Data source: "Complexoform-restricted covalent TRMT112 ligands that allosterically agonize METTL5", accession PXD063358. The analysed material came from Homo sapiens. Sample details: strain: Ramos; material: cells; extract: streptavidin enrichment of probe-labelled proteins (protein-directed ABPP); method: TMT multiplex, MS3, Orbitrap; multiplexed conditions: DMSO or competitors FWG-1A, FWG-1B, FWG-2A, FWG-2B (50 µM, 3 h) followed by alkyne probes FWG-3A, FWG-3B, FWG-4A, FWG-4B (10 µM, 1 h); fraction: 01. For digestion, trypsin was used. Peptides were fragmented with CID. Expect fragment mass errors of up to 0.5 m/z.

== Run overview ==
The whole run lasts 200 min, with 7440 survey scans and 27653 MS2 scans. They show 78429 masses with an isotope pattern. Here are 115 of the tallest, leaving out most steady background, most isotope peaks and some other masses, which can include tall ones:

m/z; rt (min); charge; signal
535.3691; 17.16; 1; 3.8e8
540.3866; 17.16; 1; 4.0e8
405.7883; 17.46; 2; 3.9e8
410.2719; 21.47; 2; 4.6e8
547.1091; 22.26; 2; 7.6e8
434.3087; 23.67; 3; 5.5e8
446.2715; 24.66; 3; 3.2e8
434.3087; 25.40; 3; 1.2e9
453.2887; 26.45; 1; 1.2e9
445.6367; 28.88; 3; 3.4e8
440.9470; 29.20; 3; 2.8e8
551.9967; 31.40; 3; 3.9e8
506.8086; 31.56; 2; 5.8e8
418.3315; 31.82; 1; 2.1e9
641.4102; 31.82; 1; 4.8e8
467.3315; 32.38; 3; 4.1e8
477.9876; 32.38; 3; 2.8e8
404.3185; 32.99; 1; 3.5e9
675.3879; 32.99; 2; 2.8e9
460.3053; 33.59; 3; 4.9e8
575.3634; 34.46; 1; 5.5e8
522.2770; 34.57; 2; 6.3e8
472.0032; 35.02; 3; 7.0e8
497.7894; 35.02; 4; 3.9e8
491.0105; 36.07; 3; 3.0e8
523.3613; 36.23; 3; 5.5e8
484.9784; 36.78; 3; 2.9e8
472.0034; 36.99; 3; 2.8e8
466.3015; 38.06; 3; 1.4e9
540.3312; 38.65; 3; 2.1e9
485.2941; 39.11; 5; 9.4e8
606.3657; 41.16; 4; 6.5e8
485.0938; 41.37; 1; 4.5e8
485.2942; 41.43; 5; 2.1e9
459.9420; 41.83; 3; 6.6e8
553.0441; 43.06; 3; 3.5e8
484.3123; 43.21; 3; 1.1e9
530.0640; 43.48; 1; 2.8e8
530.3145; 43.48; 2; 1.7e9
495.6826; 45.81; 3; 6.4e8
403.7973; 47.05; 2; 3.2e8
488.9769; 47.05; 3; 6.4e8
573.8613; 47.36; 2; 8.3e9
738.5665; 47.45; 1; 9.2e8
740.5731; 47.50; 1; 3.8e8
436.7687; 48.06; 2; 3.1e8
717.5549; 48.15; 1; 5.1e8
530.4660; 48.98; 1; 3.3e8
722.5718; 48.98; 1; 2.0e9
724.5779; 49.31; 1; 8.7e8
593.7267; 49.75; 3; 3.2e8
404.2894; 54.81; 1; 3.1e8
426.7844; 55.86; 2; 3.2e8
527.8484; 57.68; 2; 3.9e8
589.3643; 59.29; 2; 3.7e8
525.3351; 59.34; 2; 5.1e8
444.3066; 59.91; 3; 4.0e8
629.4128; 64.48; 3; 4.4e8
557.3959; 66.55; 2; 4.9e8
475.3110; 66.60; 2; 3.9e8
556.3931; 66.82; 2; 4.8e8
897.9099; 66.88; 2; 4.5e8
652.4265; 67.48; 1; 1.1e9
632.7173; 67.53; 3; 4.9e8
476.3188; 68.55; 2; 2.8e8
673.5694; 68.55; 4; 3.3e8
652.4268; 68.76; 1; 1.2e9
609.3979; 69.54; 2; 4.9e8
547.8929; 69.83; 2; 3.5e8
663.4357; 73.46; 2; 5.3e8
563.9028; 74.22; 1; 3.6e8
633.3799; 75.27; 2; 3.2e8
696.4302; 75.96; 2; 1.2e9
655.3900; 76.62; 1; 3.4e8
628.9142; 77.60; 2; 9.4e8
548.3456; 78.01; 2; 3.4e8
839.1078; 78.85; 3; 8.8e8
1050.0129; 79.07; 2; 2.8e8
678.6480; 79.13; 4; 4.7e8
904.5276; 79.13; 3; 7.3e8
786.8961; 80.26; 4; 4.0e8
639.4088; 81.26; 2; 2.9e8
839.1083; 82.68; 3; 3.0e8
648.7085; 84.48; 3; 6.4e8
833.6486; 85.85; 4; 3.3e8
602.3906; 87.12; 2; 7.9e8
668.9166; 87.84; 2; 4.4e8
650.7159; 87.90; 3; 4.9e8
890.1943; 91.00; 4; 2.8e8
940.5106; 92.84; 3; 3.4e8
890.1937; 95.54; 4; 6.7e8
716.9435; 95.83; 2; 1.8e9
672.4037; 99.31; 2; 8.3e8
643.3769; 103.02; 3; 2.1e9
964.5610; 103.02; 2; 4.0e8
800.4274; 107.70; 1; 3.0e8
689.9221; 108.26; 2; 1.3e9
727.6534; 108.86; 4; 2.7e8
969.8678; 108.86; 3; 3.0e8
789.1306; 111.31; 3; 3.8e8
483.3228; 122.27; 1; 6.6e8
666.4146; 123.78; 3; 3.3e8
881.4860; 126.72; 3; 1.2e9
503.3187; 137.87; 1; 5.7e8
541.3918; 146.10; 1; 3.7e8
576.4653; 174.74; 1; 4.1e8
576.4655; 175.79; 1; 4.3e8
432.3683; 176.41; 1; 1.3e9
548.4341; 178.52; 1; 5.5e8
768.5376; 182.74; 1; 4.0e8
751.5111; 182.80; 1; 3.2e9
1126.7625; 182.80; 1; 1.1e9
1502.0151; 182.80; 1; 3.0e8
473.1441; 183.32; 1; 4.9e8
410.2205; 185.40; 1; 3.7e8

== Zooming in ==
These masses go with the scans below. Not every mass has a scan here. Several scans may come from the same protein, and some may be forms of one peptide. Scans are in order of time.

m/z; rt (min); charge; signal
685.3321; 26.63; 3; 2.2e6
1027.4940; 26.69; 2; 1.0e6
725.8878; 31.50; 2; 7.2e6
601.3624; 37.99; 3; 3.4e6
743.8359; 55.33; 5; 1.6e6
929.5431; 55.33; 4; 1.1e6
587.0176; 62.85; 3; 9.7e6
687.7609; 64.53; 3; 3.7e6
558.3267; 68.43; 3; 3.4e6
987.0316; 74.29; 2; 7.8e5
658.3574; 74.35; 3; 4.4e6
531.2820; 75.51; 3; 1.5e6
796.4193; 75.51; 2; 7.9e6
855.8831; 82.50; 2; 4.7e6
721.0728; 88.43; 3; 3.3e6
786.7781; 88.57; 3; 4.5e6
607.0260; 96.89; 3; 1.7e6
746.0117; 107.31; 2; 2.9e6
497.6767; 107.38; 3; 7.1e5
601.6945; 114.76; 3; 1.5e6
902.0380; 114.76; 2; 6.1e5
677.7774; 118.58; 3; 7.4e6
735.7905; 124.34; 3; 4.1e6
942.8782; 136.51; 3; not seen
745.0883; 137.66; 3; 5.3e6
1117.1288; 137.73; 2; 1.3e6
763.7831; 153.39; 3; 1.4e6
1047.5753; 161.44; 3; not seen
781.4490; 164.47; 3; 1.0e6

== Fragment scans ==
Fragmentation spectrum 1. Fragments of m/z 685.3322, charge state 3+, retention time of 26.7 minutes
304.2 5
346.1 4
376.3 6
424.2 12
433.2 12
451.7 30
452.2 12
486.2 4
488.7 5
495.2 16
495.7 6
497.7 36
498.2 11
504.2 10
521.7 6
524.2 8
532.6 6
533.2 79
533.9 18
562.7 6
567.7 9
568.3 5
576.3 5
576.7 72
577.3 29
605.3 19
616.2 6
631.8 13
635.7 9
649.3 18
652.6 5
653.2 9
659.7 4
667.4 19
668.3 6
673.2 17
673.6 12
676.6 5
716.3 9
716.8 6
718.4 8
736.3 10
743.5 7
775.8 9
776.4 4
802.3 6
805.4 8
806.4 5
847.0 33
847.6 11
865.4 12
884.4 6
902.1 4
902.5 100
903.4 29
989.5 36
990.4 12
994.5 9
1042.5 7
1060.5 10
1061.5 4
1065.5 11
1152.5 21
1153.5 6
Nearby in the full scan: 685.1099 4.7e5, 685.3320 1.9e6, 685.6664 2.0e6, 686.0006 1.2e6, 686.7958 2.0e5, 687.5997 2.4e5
Labelled peaks: {"304.2": "y2", "376.3": "b1", "433.2": "y3", "451.7": "y8(2+)", "495.2": "y9(2+)", "497.7": "b7(2+)", "504.2": "y4", "521.7": "y10-18(2+)", "524.2": "b8-18(2+)", "533.2": "b8(2+)", "567.7": "b9-18(2+)", "576.7": "b9(2+)", "605.3": "y5", "616.2": "b10-18(2+)", "649.3": "b4", "736.3": "b5", "775.8": "b13(2+)", "805.4": "y7", "806.4": "y7 iso1", "865.4": "b6", "884.4": "y8-18", "902.5": "y8", "903.4": "y8 iso1", "989.5": "y9", "990.4": "y9 iso1", "994.5": "b7", "1042.5": "y10-18", "1060.5": "y10", "1061.5": "y10 iso1", "1065.5": "b8", "1152.5": "b9", "1153.5": "b9 iso1"}
Leading candidate: [TMTpro]-ASGESEEASPSLTAEER
Match probability: 99%

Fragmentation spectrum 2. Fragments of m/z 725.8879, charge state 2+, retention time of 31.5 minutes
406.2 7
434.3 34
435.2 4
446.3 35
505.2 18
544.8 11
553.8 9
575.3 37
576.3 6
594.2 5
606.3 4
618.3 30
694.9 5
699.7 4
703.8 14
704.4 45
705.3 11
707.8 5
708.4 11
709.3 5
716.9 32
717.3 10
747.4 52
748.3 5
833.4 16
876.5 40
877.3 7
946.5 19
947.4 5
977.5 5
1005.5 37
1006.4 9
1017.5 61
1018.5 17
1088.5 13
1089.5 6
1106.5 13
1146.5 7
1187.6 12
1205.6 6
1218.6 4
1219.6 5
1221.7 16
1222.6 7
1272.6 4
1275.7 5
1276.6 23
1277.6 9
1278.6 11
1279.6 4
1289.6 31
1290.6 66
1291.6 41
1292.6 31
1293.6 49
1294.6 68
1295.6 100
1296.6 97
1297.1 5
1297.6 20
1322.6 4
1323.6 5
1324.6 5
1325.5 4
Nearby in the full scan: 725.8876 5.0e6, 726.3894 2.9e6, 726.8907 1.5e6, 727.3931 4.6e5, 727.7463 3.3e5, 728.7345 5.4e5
Labelled peaks: {"406.2": "a1", "434.3": "b1", "435.2": "b1 iso1", "446.3": "y4", "505.2": "b2", "575.3": "y5", "576.3": "y5 iso1", "618.3": "b3", "704.4": "y6", "705.3": "y6 iso1", "716.9": "parent-18(2+)", "747.4": "b4", "748.3": "b4 iso1", "833.4": "y7", "876.5": "b5", "877.3": "b5 iso1", "946.5": "y8", "947.4": "y8 iso1", "977.5": "a6", "1005.5": "b6", "1006.4": "b6 iso1", "1017.5": "y9", "1018.5": "y9 iso1", "1088.5": "b7-18", "1089.5": "b7-18 iso1", "1106.5": "b7", "1187.6": "b8-18", "1205.6": "b8", "1276.6": "b9", "1277.6": "b9 iso1"}
Leading candidate: [TMTpro]-EALEEETVAR
Match probability: 99%

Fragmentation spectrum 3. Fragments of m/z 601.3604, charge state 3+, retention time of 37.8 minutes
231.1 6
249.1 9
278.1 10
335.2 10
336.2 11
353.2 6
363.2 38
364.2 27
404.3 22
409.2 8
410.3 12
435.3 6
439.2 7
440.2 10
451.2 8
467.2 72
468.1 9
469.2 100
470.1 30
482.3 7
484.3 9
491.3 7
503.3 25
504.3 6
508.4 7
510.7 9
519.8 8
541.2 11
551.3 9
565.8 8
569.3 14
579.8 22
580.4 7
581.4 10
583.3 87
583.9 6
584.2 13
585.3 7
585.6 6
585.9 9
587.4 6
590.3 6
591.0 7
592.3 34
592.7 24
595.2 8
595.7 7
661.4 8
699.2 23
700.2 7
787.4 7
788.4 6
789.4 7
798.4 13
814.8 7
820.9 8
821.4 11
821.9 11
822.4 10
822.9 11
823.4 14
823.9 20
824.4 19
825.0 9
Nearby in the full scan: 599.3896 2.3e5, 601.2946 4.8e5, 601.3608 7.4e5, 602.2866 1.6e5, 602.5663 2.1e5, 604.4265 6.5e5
Labelled peaks: {"469.2": "b6(2+)", "541.2": "y7(2+)", "569.3": "b8(2+) or y8(2+)", "823.4": "b5"}
Leading candidate: [TMTpro]-VNFGTLLSSQK[TMTpro]
Match probability: 60%

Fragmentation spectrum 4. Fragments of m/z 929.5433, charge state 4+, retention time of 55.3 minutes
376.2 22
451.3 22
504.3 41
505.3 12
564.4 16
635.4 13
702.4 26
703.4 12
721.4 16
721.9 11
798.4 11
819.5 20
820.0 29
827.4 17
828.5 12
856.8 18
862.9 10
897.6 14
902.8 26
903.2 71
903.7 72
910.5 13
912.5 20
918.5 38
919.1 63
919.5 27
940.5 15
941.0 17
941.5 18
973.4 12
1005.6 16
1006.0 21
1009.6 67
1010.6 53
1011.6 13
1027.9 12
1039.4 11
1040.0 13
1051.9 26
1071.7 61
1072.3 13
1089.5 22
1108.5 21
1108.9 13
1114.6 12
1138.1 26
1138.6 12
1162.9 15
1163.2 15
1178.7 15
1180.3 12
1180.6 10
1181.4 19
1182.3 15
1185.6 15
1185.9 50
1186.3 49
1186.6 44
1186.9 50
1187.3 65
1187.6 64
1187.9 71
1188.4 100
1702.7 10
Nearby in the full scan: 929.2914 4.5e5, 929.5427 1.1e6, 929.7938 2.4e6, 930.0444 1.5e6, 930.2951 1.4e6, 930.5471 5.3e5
Labelled peaks: {"376.2": "b1", "451.3": "y1", "504.3": "b2", "505.3": "b2 iso1", "564.4": "y2", "635.4": "y3", "702.4": "b4", "703.4": "b4 iso1", "721.4": "y7(2+)", "798.4": "y4", "819.5": "y9(2+)", "903.2": "b18(3+)", "912.5": "y5", "919.1": "y11(2+)", "941.0": "b13(2+)", "973.4": "b7 or b20(3+)", "1005.6": "y20(3+)", "1009.6": "y6", "1010.6": "y6 iso1", "1040.0": "b15(2+)", "1138.1": "b17(2+)", "1178.7": "y13(2+)"}
Leading candidate: [TMTpro]-AQPTPSSSATQSK[TMTpro]PTPVK[TMTpro]PNYALK[TMTpro]
Match probability: 99%

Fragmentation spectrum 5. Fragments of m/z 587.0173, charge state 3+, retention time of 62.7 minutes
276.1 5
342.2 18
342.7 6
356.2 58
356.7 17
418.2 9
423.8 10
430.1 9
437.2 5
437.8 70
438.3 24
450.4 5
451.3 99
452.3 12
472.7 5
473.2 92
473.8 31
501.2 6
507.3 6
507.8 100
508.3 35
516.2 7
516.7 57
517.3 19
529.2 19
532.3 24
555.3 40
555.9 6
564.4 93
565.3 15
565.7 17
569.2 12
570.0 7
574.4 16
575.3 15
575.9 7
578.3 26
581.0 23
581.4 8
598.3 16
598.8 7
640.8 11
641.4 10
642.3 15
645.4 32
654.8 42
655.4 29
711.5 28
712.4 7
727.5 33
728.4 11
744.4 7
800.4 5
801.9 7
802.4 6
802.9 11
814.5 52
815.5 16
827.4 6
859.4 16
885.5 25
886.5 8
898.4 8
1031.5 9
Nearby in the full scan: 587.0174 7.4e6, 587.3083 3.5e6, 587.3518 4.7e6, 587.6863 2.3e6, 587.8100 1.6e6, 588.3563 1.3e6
Labelled peaks: {"356.2": "b4(2+)", "418.2": "b1", "437.8": "b5(2+)", "451.3": "y1", "452.3": "y1 iso1", "473.2": "b6(2+)", "507.8": "b7-18(2+)", "516.7": "b7(2+)", "517.3": "b2", "564.4": "y2", "565.3": "y2 iso1", "574.4": "b3", "581.4": "parent-18(3+)", "598.3": "b8(2+)", "654.8": "b9(2+)", "711.5": "b4", "712.4": "b4 iso1", "727.5": "y3", "728.4": "y3 iso1", "814.5": "y4", "815.5": "y4 iso1", "885.5": "y5", "886.5": "y5 iso1", "1031.5": "y6-17"}
Leading candidate: [TMTpro]-IVGHYASYIK[TMTpro]
Match probability: 99%

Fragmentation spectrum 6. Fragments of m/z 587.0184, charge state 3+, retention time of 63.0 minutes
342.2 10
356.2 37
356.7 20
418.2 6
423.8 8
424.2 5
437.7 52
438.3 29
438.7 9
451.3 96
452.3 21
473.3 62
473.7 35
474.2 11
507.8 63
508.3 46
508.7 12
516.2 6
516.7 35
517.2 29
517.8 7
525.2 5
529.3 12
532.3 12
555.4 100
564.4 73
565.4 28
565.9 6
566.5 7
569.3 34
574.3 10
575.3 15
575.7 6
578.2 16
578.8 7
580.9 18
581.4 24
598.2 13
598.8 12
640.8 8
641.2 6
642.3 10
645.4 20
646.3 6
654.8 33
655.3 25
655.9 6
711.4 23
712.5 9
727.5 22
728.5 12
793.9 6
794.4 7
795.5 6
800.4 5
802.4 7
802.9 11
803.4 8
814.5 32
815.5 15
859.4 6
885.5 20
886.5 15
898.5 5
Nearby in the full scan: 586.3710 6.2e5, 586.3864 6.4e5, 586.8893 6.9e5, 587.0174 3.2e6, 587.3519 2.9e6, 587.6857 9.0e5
Same precursor as scan 5 and at about the same time. The peaks in common include scan 5's b7(2+), b8(2+), b9(2+), y1, y2, y3, y4 and y5.
Labelled peaks: {"356.2": "b4(2+)", "418.2": "b1", "437.7": "b5(2+)", "451.3": "y1", "452.3": "y1 iso1", "473.3": "b6(2+)", "507.8": "b7-18(2+)", "516.7": "b7(2+)", "564.4": "y2", "565.4": "y2 iso1", "574.3": "b3", "598.2": "b8(2+)", "654.8": "b9(2+)", "711.4": "b4", "712.5": "b4 iso1", "727.5": "y3", "728.5": "y3 iso1", "814.5": "y4", "815.5": "y4 iso1", "885.5": "y5"}
Leading candidate: [TMTpro]-IVGHYASYIK[TMTpro]
Match probability: 99%

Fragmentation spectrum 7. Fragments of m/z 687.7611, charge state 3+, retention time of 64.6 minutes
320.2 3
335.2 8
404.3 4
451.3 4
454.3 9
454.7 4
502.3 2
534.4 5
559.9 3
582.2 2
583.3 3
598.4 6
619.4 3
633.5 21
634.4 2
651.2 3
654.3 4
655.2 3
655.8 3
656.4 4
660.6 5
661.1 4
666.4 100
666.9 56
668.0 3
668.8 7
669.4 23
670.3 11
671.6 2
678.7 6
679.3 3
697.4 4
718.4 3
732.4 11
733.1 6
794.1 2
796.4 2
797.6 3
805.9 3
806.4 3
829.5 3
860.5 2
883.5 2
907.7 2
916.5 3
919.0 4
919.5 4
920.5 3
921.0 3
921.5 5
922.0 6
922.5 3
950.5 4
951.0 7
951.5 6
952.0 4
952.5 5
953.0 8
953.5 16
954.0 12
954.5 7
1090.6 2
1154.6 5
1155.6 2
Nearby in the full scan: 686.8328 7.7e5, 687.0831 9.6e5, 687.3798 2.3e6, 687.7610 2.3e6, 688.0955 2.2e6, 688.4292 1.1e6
Labelled peaks: {"404.3": "b1", "451.3": "y1", "454.3": "b3(2+)", "559.9": "b5(2+)", "598.4": "y2", "633.5": "b6(2+)", "697.4": "y3", "732.4": "b8(2+)", "794.1": "y8(2+)", "796.4": "y4", "829.5": "y9(2+)", "907.7": "b3", "1154.6": "y7", "1155.6": "y7 iso1"}
Leading candidate: [TMTpro]-VAK[TMTpro]PNFVVM[Oxidation]K[TMTpro]
Match probability: 90%

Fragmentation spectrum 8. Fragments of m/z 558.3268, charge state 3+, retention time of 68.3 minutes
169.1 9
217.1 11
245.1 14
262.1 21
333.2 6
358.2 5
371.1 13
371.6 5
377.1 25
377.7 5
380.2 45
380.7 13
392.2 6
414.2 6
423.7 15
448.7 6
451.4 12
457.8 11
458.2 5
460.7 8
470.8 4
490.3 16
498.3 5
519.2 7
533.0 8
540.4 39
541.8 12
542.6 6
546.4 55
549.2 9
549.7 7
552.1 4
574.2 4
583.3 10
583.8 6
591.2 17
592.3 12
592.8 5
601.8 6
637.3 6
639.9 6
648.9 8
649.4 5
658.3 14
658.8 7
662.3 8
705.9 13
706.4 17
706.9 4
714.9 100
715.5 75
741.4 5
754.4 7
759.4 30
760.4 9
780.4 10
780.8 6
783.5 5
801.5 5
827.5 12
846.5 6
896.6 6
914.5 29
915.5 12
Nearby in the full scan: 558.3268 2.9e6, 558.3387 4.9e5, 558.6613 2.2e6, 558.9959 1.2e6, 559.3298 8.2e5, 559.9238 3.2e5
Labelled peaks: {"245.1": "y2-17", "262.1": "y2", "358.2": "y3-17", "380.2": "y7(2+)", "392.2": "b1", "423.7": "y8(2+)", "457.8": "b6(2+)", "591.2": "a3", "706.4": "b11(2+)", "759.4": "y7", "760.4": "y7 iso1", "827.5": "b5", "846.5": "y8", "914.5": "b6", "915.5": "b6 iso1"}
Leading candidate: [TMTpro]-SINHASLISALSR
Match probability: 90%

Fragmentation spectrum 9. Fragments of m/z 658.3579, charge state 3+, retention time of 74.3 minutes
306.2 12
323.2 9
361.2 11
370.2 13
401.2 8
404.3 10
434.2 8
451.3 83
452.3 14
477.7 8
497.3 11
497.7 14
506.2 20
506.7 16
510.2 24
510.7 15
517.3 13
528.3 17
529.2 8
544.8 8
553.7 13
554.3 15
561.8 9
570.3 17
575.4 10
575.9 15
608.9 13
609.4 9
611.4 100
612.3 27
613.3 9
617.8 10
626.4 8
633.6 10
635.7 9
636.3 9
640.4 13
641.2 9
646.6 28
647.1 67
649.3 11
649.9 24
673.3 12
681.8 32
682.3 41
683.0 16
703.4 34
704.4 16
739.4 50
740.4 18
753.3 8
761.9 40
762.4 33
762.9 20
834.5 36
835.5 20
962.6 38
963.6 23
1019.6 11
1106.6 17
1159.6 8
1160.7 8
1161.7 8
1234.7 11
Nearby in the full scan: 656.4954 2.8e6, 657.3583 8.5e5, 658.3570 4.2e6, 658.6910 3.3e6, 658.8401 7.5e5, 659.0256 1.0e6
Labelled peaks: {"306.2": "y2(2+)", "370.2": "y3(2+)", "404.3": "b1", "451.3": "y1", "452.3": "y1 iso1", "477.7": "y5(2+)", "506.2": "y6(2+)", "510.2": "b6(2+)", "517.3": "b2", "544.8": "b7-18(2+)", "553.7": "b7(2+)", "570.3": "y7(2+)", "608.9": "b8-18(2+)", "611.4": "y2", "612.3": "y2 iso1", "617.8": "b8(2+)", "636.3": "y8(2+)", "682.3": "b9(2+)", "703.4": "b3", "704.4": "b3 iso1", "739.4": "y3", "740.4": "y3 iso1", "761.9": "b10(2+)", "834.5": "b4", "835.5": "b4 iso1", "962.6": "b5", "963.6": "b5 iso1", "1019.6": "b6", "1106.6": "b7", "1234.7": "b8"}
Leading candidate: [TMTpro]-VLWMQGSQQC[Carbamidomethyl]K[TMTpro]
Match probability: 99%

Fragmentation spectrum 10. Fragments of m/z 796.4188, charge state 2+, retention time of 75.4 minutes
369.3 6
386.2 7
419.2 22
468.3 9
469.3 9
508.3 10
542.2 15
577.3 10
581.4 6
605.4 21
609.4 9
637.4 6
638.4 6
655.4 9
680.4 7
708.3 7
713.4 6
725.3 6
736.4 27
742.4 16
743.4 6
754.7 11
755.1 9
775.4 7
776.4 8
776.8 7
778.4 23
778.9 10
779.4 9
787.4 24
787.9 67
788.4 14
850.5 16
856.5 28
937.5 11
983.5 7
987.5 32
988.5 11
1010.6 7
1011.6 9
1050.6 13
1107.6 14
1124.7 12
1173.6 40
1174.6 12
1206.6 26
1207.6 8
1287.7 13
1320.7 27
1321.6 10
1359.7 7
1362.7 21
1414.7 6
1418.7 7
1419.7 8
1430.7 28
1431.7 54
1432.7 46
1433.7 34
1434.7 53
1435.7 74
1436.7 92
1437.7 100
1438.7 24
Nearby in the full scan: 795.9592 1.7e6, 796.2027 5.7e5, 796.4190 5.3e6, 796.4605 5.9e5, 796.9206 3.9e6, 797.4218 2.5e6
Labelled peaks: {"369.3": "y3-17", "386.2": "y3", "419.2": "b1", "468.3": "y4-17", "542.2": "y5", "577.3": "a2", "605.4": "b2", "637.4": "y6-18", "655.4": "y6", "708.3": "a3", "725.3": "y7-17", "736.4": "b3", "742.4": "y7", "743.4": "y7 iso1", "787.9": "parent-18(2+)", "850.5": "b4", "856.5": "y8", "937.5": "b5", "987.5": "y9", "988.5": "y9 iso1", "1050.6": "b6", "1107.6": "b7", "1173.6": "y10", "1174.6": "y10 iso1", "1206.6": "b8", "1207.6": "b8 iso1", "1320.7": "b9", "1321.6": "b9 iso1"}
Leading candidate: [TMTpro]-NWMNSLGVNPR
Match probability: 99%

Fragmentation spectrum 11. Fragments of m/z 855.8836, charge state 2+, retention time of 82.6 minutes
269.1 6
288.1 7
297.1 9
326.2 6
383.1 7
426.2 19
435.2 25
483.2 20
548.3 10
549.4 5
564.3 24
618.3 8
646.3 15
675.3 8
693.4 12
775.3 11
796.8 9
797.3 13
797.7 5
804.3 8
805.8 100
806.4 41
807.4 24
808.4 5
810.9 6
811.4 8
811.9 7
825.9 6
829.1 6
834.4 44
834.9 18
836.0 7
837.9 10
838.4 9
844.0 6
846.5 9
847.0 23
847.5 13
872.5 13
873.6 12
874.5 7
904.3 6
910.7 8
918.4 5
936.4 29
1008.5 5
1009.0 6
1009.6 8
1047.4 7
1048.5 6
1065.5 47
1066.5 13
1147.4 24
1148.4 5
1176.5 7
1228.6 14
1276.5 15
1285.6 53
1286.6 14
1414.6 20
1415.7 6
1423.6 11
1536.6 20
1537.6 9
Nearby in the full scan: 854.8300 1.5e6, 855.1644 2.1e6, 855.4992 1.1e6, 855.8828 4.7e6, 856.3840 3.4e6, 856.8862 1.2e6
Labelled peaks: none
Leading candidate: none found

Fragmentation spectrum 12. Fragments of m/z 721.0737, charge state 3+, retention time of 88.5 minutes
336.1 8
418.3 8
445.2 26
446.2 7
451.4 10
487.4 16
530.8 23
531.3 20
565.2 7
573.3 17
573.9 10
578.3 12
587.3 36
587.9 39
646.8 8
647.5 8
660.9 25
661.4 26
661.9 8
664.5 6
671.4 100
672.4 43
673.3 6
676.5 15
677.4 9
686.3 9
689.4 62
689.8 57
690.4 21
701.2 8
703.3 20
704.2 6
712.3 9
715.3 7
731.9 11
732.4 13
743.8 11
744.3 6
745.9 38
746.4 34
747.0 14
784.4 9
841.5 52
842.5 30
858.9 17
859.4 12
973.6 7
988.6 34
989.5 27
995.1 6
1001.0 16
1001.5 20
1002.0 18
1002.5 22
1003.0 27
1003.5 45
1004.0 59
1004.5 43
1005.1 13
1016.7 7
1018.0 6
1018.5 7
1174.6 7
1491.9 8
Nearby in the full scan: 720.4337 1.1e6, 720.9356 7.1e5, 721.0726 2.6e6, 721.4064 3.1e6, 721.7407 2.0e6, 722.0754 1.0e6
Labelled peaks: {"336.1": "y7(2+)", "445.2": "y5", "446.2": "y5 iso1", "487.4": "b6(2+)", "530.8": "b7(2+)", "587.3": "b8(2+)", "661.4": "b9(2+)", "671.4": "y7", "672.4": "y7 iso1", "689.4": "b10(2+)", "732.4": "b4", "745.9": "b11(2+)", "784.4": "y8", "841.5": "y9", "842.5": "y9 iso1", "858.9": "b13(2+)", "973.6": "b6", "988.6": "y10", "989.5": "y10 iso1"}
Leading candidate: [TMTpro]-RPSSLQSLFGLPEAAGAR
Match probability: 99%

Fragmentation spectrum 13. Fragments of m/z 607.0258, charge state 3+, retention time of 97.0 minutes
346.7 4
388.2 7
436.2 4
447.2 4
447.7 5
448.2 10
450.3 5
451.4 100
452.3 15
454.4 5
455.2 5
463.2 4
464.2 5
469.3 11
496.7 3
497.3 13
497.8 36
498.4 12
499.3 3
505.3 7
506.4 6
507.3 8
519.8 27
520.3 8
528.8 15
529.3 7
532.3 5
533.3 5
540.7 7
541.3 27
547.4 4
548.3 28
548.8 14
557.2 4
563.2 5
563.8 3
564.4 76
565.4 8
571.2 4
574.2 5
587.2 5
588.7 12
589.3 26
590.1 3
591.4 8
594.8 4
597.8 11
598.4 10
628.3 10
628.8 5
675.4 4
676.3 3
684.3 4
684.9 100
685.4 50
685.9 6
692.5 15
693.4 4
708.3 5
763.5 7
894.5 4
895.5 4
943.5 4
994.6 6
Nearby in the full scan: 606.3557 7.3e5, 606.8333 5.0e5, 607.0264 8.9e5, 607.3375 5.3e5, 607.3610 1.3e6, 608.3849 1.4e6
Labelled peaks: {"451.4": "y1", "452.3": "y1 iso1", "519.8": "b7-18(2+)", "528.8": "b7(2+)", "564.4": "y2", "565.4": "y2 iso1", "628.3": "b9(2+)", "684.9": "b10(2+)", "692.5": "y3", "693.4": "y3 iso1", "763.5": "y4", "943.5": "b6"}
Leading candidate: [TMTpro]-VM[Oxidation]GFSTLAQLK[TMTpro]
Match probability: 99%

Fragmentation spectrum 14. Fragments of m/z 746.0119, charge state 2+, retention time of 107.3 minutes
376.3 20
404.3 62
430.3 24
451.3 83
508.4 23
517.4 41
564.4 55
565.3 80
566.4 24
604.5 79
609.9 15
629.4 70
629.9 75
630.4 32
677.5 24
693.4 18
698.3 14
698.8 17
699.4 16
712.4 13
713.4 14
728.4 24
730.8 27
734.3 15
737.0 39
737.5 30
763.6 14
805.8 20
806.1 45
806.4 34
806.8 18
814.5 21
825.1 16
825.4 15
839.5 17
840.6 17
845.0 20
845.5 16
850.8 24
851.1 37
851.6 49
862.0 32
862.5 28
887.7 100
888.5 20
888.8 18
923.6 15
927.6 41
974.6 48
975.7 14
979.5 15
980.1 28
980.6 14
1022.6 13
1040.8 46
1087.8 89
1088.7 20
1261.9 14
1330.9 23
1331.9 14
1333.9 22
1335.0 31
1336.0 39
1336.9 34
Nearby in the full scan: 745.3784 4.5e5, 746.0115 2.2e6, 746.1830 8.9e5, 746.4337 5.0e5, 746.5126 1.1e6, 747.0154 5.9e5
Labelled peaks: {"376.3": "a1", "404.3": "b1", "451.3": "y1", "517.4": "b2", "564.4": "y2", "604.5": "b3", "677.5": "y3", "737.0": "parent-18(2+)", "814.5": "b5", "887.7": "y5", "888.5": "y5 iso1", "927.6": "b6", "974.6": "y6", "975.7": "y6 iso1", "1040.8": "b7", "1087.8": "y7", "1088.7": "y7 iso1"}
Leading candidate: [TMTpro]-VLSPLIIK[TMTpro]
Match probability: 99%

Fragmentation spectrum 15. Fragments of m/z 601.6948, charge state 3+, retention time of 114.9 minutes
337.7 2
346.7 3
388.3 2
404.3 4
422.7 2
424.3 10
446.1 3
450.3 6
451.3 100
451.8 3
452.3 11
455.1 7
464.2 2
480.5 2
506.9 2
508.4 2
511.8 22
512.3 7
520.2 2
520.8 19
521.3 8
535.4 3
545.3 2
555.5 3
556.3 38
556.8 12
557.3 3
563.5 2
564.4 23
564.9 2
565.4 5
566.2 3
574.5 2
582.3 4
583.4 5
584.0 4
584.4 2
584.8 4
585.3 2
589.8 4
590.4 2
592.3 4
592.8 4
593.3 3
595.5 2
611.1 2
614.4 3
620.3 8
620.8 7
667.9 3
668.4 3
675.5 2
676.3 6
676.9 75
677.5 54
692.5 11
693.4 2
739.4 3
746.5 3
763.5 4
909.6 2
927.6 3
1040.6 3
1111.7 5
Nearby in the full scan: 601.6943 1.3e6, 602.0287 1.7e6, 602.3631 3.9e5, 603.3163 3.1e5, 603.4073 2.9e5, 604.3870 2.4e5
Compared with scan 13, this peptide measures about 15.99 Da lighter. Recurring here: that scan's y1, y2, y3 and y4. Shifted by that mass, divided by the ion's charge: scan 13's b6 to 927.6, b7(2+) to 520.8, b9(2+) to 620.3, b10(2+) to 676.9.
Labelled peaks: {"404.3": "b1", "451.3": "y1", "511.8": "b7-18(2+)", "520.8": "b7(2+)", "535.4": "b2", "556.3": "b8(2+)", "564.4": "y2", "592.3": "b3", "620.3": "b9(2+)", "675.5": "y3-17", "676.9": "b10(2+)", "692.5": "y3", "693.4": "y3 iso1", "739.4": "b4", "746.5": "y4-17", "763.5": "y4", "927.6": "b6", "1040.6": "b7", "1111.7": "b8"}
Leading candidate: [TMTpro]-VMGFSTLAQLK[TMTpro]
Match probability: 99%

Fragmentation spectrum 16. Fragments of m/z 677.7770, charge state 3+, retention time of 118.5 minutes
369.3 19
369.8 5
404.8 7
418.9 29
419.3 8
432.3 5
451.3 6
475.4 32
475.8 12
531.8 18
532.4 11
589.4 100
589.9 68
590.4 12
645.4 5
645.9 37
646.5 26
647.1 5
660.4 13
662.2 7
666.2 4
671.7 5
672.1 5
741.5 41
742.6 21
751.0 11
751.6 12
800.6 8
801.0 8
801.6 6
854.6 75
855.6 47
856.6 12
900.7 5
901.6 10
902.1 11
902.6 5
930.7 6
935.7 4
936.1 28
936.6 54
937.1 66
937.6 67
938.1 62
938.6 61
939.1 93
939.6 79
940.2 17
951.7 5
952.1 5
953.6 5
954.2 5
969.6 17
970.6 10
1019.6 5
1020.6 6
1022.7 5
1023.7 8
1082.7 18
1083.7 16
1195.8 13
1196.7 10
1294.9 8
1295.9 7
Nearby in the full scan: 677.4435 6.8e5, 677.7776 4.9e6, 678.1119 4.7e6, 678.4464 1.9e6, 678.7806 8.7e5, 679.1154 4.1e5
Labelled peaks: {"369.3": "b1(2+)", "418.9": "b2(2+) or y8-18(2+)", "432.3": "y4", "475.4": "b3(2+)", "531.8": "b4(2+)", "589.4": "b5(2+)", "645.9": "b6(2+)", "741.5": "y7", "742.6": "y7 iso1", "751.0": "b8(2+)", "800.6": "b9(2+)", "854.6": "y8", "855.6": "y8 iso1", "951.7": "y9-18", "969.6": "y9", "970.6": "y9 iso1", "1082.7": "y10", "1083.7": "y10 iso1", "1195.8": "y11", "1196.7": "y11 iso1", "1294.9": "y12", "1295.9": "y12 iso1"}
Leading candidate: [TMTpro]-K[TMTpro]VILDLPLVIGSR
Match probability: 99%

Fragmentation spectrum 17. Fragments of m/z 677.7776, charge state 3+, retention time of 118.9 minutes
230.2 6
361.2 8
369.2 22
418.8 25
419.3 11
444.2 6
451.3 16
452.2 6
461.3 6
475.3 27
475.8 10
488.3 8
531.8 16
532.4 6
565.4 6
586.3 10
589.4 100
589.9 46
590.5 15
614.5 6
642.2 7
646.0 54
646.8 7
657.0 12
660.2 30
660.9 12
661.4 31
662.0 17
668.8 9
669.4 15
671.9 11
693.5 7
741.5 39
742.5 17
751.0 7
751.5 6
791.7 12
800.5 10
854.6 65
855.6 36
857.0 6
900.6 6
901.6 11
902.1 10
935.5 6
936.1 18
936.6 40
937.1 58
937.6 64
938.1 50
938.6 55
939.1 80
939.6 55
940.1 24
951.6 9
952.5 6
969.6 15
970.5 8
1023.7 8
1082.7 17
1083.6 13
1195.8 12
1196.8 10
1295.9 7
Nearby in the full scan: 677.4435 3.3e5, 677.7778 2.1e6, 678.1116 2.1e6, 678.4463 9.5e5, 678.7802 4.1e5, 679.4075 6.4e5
The same precursor as scan 16 and at about the same time. The peaks in common include that scan's b6(2+), b8(2+), b9(2+), y7, y8, y9, y10 and y11.
Labelled peaks: {"369.2": "b1(2+)", "418.8": "b2(2+) or y8-18(2+)", "475.3": "b3(2+)", "531.8": "b4(2+)", "589.4": "b5(2+) or y11-18(2+)", "646.0": "b6(2+)", "671.9": "parent-18(3+)", "741.5": "y7", "742.5": "y7 iso1", "751.0": "b8(2+)", "791.7": "b9-18(2+)", "800.5": "b9(2+)", "854.6": "y8", "855.6": "y8 iso1", "857.0": "b10(2+)", "951.6": "y9-18", "952.5": "y9-18 iso1", "969.6": "y9", "970.5": "y9 iso1", "1082.7": "y10", "1083.6": "y10 iso1", "1195.8": "y11", "1196.8": "y11 iso1"}
Leading candidate: [TMTpro]-K[TMTpro]VILDLPLVIGSR
Match probability: 99%

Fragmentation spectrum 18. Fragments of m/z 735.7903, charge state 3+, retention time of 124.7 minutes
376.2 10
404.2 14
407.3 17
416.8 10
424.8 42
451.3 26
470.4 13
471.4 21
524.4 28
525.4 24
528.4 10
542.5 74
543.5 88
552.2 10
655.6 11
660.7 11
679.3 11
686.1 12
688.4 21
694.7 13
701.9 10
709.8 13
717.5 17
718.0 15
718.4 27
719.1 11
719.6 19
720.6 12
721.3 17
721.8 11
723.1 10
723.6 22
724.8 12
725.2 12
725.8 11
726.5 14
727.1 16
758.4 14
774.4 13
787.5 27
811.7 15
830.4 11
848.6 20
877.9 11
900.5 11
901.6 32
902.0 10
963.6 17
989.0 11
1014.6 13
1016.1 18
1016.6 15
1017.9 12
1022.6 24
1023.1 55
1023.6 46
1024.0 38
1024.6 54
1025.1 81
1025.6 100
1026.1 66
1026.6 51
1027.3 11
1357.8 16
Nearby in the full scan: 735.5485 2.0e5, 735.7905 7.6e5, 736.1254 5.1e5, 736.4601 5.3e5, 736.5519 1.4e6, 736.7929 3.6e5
Labelled peaks: {"376.2": "a1", "404.2": "b1", "424.8": "y4(2+)", "679.3": "b10(2+)", "688.4": "b4", "709.8": "y9(2+)", "787.5": "b5", "848.6": "y4", "900.5": "b6", "901.6": "y13(2+)", "963.6": "y5", "1016.1": "b13(2+)", "1357.8": "b10"}
Leading candidate: [TMTpro]-VVNAVLTQIDQIK[TMTpro]R
Match probability: 90%

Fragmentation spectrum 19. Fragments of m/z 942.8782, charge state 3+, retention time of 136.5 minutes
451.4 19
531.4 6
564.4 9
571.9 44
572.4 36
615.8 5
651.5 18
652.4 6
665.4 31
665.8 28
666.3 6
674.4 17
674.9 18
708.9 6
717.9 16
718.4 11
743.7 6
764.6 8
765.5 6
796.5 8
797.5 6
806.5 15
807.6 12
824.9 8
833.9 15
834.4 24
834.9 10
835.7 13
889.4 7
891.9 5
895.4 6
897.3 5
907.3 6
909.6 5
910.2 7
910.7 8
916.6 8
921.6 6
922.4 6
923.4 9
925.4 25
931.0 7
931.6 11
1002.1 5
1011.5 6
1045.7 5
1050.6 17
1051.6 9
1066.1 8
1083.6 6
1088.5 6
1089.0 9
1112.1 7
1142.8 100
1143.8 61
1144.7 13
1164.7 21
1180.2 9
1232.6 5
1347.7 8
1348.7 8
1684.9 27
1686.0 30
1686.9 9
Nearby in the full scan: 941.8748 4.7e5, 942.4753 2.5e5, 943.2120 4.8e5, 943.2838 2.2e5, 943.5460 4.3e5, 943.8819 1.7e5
Labelled peaks: {"451.4": "y1", "531.4": "b2", "564.4": "y2", "571.9": "y8(2+)", "651.5": "y3", "652.4": "y3 iso1", "665.4": "b10-18(2+)", "674.4": "b10(2+)", "708.9": "b11-18(2+)", "717.9": "b11(2+)", "764.6": "y4", "806.5": "b5", "833.9": "b13-18(2+)", "835.7": "y5", "931.0": "b15-18(2+)", "1002.1": "y16-18(2+)", "1045.7": "y7", "1050.6": "b7", "1051.6": "b7 iso1", "1089.0": "b18(2+)", "1142.8": "y8", "1143.8": "y8 iso1", "1347.7": "b10", "1348.7": "b10 iso1", "1684.9": "b13", "1686.0": "b13 iso1"}
Leading candidate: [TMTpro]-LLSTSPM[Oxidation]PTVSSYPPLAISLK[TMTpro]
Match probability: 99%

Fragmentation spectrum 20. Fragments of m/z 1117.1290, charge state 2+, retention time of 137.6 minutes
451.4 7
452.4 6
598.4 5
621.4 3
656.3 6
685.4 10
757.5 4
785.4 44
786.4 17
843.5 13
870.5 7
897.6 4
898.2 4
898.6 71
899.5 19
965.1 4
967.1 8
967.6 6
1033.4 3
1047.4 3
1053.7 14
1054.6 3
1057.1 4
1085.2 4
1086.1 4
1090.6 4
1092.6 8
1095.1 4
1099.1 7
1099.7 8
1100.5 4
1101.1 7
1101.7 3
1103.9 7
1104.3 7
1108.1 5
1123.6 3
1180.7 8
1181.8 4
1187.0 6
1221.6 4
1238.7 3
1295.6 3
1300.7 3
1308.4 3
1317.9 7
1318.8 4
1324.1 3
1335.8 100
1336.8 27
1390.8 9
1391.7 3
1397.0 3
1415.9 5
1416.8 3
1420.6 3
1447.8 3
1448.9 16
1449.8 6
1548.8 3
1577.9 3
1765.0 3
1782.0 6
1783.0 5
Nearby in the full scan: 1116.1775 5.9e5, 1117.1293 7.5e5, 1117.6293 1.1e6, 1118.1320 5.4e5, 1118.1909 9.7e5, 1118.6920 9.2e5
Labelled peaks: {"451.4": "y1", "452.4": "b1", "598.4": "y2", "656.3": "b3", "685.4": "y3", "757.5": "a4", "785.4": "b4", "843.5": "y5", "870.5": "a5", "898.6": "b5", "899.5": "b5 iso1", "967.6": "a6", "1053.7": "y7", "1054.6": "y7 iso1", "1092.6": "y8-18", "1108.1": "parent-18(2+)", "1123.6": "b7", "1180.7": "b8", "1181.8": "b8 iso1", "1238.7": "y9", "1317.9": "y10-18", "1335.8": "y10", "1336.8": "y10 iso1", "1390.8": "b10", "1391.7": "b10 iso1", "1447.8": "b11", "1448.9": "y11", "1449.8": "y11 iso1", "1548.8": "b12", "1577.9": "y12", "1782.0": "y14", "1783.0": "b14"}
Leading candidate: [TMTpro]-FGFELPQGPLGTSFK[TMTpro]
Match probability: 99%

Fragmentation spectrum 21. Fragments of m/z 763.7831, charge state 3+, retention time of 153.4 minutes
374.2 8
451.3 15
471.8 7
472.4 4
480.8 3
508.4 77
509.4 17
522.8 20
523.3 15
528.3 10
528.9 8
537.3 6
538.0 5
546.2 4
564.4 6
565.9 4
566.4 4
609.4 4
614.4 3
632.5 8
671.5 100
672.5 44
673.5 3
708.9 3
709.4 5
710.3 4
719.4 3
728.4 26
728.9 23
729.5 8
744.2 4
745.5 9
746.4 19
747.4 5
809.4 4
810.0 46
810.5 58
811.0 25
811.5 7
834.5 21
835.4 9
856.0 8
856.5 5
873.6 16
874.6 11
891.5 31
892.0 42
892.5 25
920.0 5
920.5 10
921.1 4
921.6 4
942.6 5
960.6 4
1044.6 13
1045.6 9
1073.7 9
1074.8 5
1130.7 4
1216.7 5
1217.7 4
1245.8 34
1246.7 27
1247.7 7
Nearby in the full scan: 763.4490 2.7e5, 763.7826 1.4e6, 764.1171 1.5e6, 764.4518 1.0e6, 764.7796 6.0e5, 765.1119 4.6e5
Labelled peaks: {"451.3": "y1", "508.4": "y2", "509.4": "y2 iso1", "522.8": "y6(2+)", "528.3": "b7-18(2+)", "537.3": "b7(2+)", "565.9": "b8(2+)", "632.5": "b3", "671.5": "y3", "672.5": "y3 iso1", "708.9": "y10(2+)", "719.4": "b11-18(2+)", "728.4": "b11(2+)", "745.5": "b4", "810.5": "b12(2+)", "834.5": "y4", "835.4": "y4 iso1", "873.6": "b5", "874.6": "b5 iso1", "892.0": "b13(2+)", "920.5": "b14(2+)", "942.6": "b6-18", "960.6": "b6", "1044.6": "y6", "1045.6": "y6 iso1", "1073.7": "b7", "1074.8": "b7 iso1", "1130.7": "b8", "1216.7": "y8", "1217.7": "y8 iso1", "1245.8": "b9", "1246.7": "b9 iso1"}
Leading candidate: [TMTpro]-LTILQSLGDPLYYGK[TMTpro]
Match probability: 99%

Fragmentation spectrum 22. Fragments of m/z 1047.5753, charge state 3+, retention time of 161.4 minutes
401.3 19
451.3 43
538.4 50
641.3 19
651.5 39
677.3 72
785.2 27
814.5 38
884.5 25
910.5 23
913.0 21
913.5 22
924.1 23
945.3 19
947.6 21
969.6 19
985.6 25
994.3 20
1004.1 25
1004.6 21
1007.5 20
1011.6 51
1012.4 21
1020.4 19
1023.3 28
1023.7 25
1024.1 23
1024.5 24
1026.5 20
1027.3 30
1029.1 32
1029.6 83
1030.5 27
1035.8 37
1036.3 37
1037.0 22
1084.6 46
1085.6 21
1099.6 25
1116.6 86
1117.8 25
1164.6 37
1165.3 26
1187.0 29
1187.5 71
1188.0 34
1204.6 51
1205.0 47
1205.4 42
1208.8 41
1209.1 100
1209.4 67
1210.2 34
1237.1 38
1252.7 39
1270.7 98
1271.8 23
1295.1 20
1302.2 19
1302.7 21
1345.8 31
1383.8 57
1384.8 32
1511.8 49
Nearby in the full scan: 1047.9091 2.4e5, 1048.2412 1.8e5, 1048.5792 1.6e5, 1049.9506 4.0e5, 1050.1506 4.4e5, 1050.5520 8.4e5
Labelled peaks: {"451.3": "y1", "538.4": "y2", "651.5": "y3", "814.5": "y4", "884.5": "b13(2+)", "913.0": "b14(2+)", "947.6": "b15-18(2+)", "985.6": "y15(2+)", "1004.1": "b16-18(2+)", "1029.1": "y16(2+)", "1029.6": "y6", "1030.5": "y6 iso1", "1084.6": "b7", "1099.6": "y7-17", "1116.6": "y7", "1117.8": "y7 iso1", "1164.6": "b19(2+)", "1252.7": "b9-18", "1270.7": "b9", "1271.8": "b9 iso1", "1383.8": "b10", "1384.8": "b10 iso1", "1511.8": "b11"}
Leading candidate: [TMTpro]-FSLFGDISVLQQQGSLSNTYLSK[TMTpro]
Match probability: 99%

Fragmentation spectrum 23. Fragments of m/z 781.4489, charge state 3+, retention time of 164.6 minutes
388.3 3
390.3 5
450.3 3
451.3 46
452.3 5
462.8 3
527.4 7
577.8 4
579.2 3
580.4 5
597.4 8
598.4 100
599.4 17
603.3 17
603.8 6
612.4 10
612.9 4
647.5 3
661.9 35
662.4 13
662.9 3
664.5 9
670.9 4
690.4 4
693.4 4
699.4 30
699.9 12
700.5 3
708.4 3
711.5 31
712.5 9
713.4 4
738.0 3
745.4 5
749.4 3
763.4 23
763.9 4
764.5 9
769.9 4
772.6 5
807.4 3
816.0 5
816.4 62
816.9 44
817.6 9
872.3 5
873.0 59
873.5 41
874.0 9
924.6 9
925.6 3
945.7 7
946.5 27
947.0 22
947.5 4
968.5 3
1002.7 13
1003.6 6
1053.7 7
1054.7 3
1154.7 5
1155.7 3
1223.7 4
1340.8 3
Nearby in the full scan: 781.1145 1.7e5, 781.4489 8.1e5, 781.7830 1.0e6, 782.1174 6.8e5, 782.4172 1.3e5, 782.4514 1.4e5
Labelled peaks: {"451.3": "y1", "580.4": "y2-18", "598.4": "y2", "599.4": "y2 iso1", "612.4": "b8-18(2+)", "661.9": "b9-18(2+)", "664.5": "b3", "670.9": "b9(2+)", "699.4": "b10(2+)", "711.5": "y3", "712.5": "y3 iso1", "807.4": "b12-18(2+)", "816.4": "b12(2+)", "873.0": "b13(2+)", "924.6": "b5", "925.6": "b5 iso1", "945.7": "y5", "947.0": "b14(2+)", "1002.7": "y6", "1003.6": "y6 iso1", "1053.7": "b6", "1054.7": "b6 iso1", "1154.7": "b7", "1155.7": "b7 iso1", "1223.7": "b8-18", "1340.8": "b9"}
Leading candidate: [TMTpro]-M[Oxidation]LVLFETSVGYAIFK[TMTpro]
Match probability: 99%

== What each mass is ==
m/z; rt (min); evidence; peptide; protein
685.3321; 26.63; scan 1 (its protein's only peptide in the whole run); [TMTpro]-ASGESEEASPSLTAEER; KDM6A (rests on one peptide)
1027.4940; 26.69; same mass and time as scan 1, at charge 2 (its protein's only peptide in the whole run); [TMTpro]-ASGESEEASPSLTAEER; KDM6A (rests on one peptide)
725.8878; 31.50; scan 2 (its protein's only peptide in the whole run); [TMTpro]-EALEEETVAR; RABEP2 (rests on one peptide)
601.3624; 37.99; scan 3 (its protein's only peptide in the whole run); [TMTpro]-VNFGTLLSSQK[TMTpro] (uncertain); ESPL1, if the peptide is right (rests on one peptide)
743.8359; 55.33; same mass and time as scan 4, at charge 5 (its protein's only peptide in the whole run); [TMTpro]-AQPTPSSSATQSK[TMTpro]PTPVK[TMTpro]PNYALK[TMTpro]; WDR5 (rests on one peptide)
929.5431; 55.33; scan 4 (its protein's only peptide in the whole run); [TMTpro]-AQPTPSSSATQSK[TMTpro]PTPVK[TMTpro]PNYALK[TMTpro]; WDR5 (rests on one peptide)
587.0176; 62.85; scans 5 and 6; [TMTpro]-IVGHYASYIK[TMTpro]; DENND2D
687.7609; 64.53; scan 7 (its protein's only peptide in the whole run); [TMTpro]-VAK[TMTpro]PNFVVM[Oxidation]K[TMTpro]; NAA35 (rests on one peptide)
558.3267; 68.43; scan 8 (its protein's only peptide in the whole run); [TMTpro]-SINHASLISALSR; XPO6 (rests on one peptide)
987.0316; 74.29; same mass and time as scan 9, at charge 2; [TMTpro]-VLWMQGSQQC[Carbamidomethyl]K[TMTpro]; TXNIP
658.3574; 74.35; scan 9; [TMTpro]-VLWMQGSQQC[Carbamidomethyl]K[TMTpro]; TXNIP
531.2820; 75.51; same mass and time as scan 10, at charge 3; [TMTpro]-NWMNSLGVNPR; LCP1
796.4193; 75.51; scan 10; [TMTpro]-NWMNSLGVNPR; LCP1
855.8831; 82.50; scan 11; unassigned; -
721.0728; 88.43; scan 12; [TMTpro]-RPSSLQSLFGLPEAAGAR; CUX1
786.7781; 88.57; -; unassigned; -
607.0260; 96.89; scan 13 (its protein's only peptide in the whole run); [TMTpro]-VM[Oxidation]GFSTLAQLK[TMTpro]; CD79B (rests on one peptide)
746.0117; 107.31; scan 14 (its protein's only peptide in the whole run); [TMTpro]-VLSPLIIK[TMTpro]; RNF169 (rests on one peptide)
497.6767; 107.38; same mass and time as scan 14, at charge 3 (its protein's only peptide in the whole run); [TMTpro]-VLSPLIIK[TMTpro]; RNF169 (rests on one peptide)
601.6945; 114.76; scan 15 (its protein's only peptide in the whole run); [TMTpro]-VMGFSTLAQLK[TMTpro]; CD79B (rests on one peptide)
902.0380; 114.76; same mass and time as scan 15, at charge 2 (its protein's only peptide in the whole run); [TMTpro]-VMGFSTLAQLK[TMTpro]; CD79B (rests on one peptide)
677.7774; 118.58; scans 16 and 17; [TMTpro]-K[TMTpro]VILDLPLVIGSR; TXNIP
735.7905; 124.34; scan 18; [TMTpro]-VVNAVLTQIDQIK[TMTpro]R; TRIP13
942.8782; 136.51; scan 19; [TMTpro]-LLSTSPM[Oxidation]PTVSSYPPLAISLK[TMTpro]; CUX1
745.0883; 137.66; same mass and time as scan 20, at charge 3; [TMTpro]-FGFELPQGPLGTSFK[TMTpro]; TXNIP
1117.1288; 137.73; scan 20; [TMTpro]-FGFELPQGPLGTSFK[TMTpro]; TXNIP
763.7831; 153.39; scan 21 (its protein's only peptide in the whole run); [TMTpro]-LTILQSLGDPLYYGK[TMTpro]; SUPT20H (rests on one peptide)
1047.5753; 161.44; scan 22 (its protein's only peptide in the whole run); [TMTpro]-FSLFGDISVLQQQGSLSNTYLSK[TMTpro]; FBXO33 (rests on one peptide)
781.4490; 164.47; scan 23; [TMTpro]-M[Oxidation]LVLFETSVGYAIFK[TMTpro]; NOP58

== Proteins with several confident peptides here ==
- Scans 9, 16, 17 and 20: 3 peptides of Thioredoxin-interacting protein (TXNIP, Q9H3M7). These scans cover residues 54-64, 101-115 and 287-299 of its 391 residues.
- Scans 12 and 19: 2 peptides of Homeobox protein cut-like 1 (CUX1, P39880). These scans cover residues 745-765 and 1452-1469 of its 1505 residues.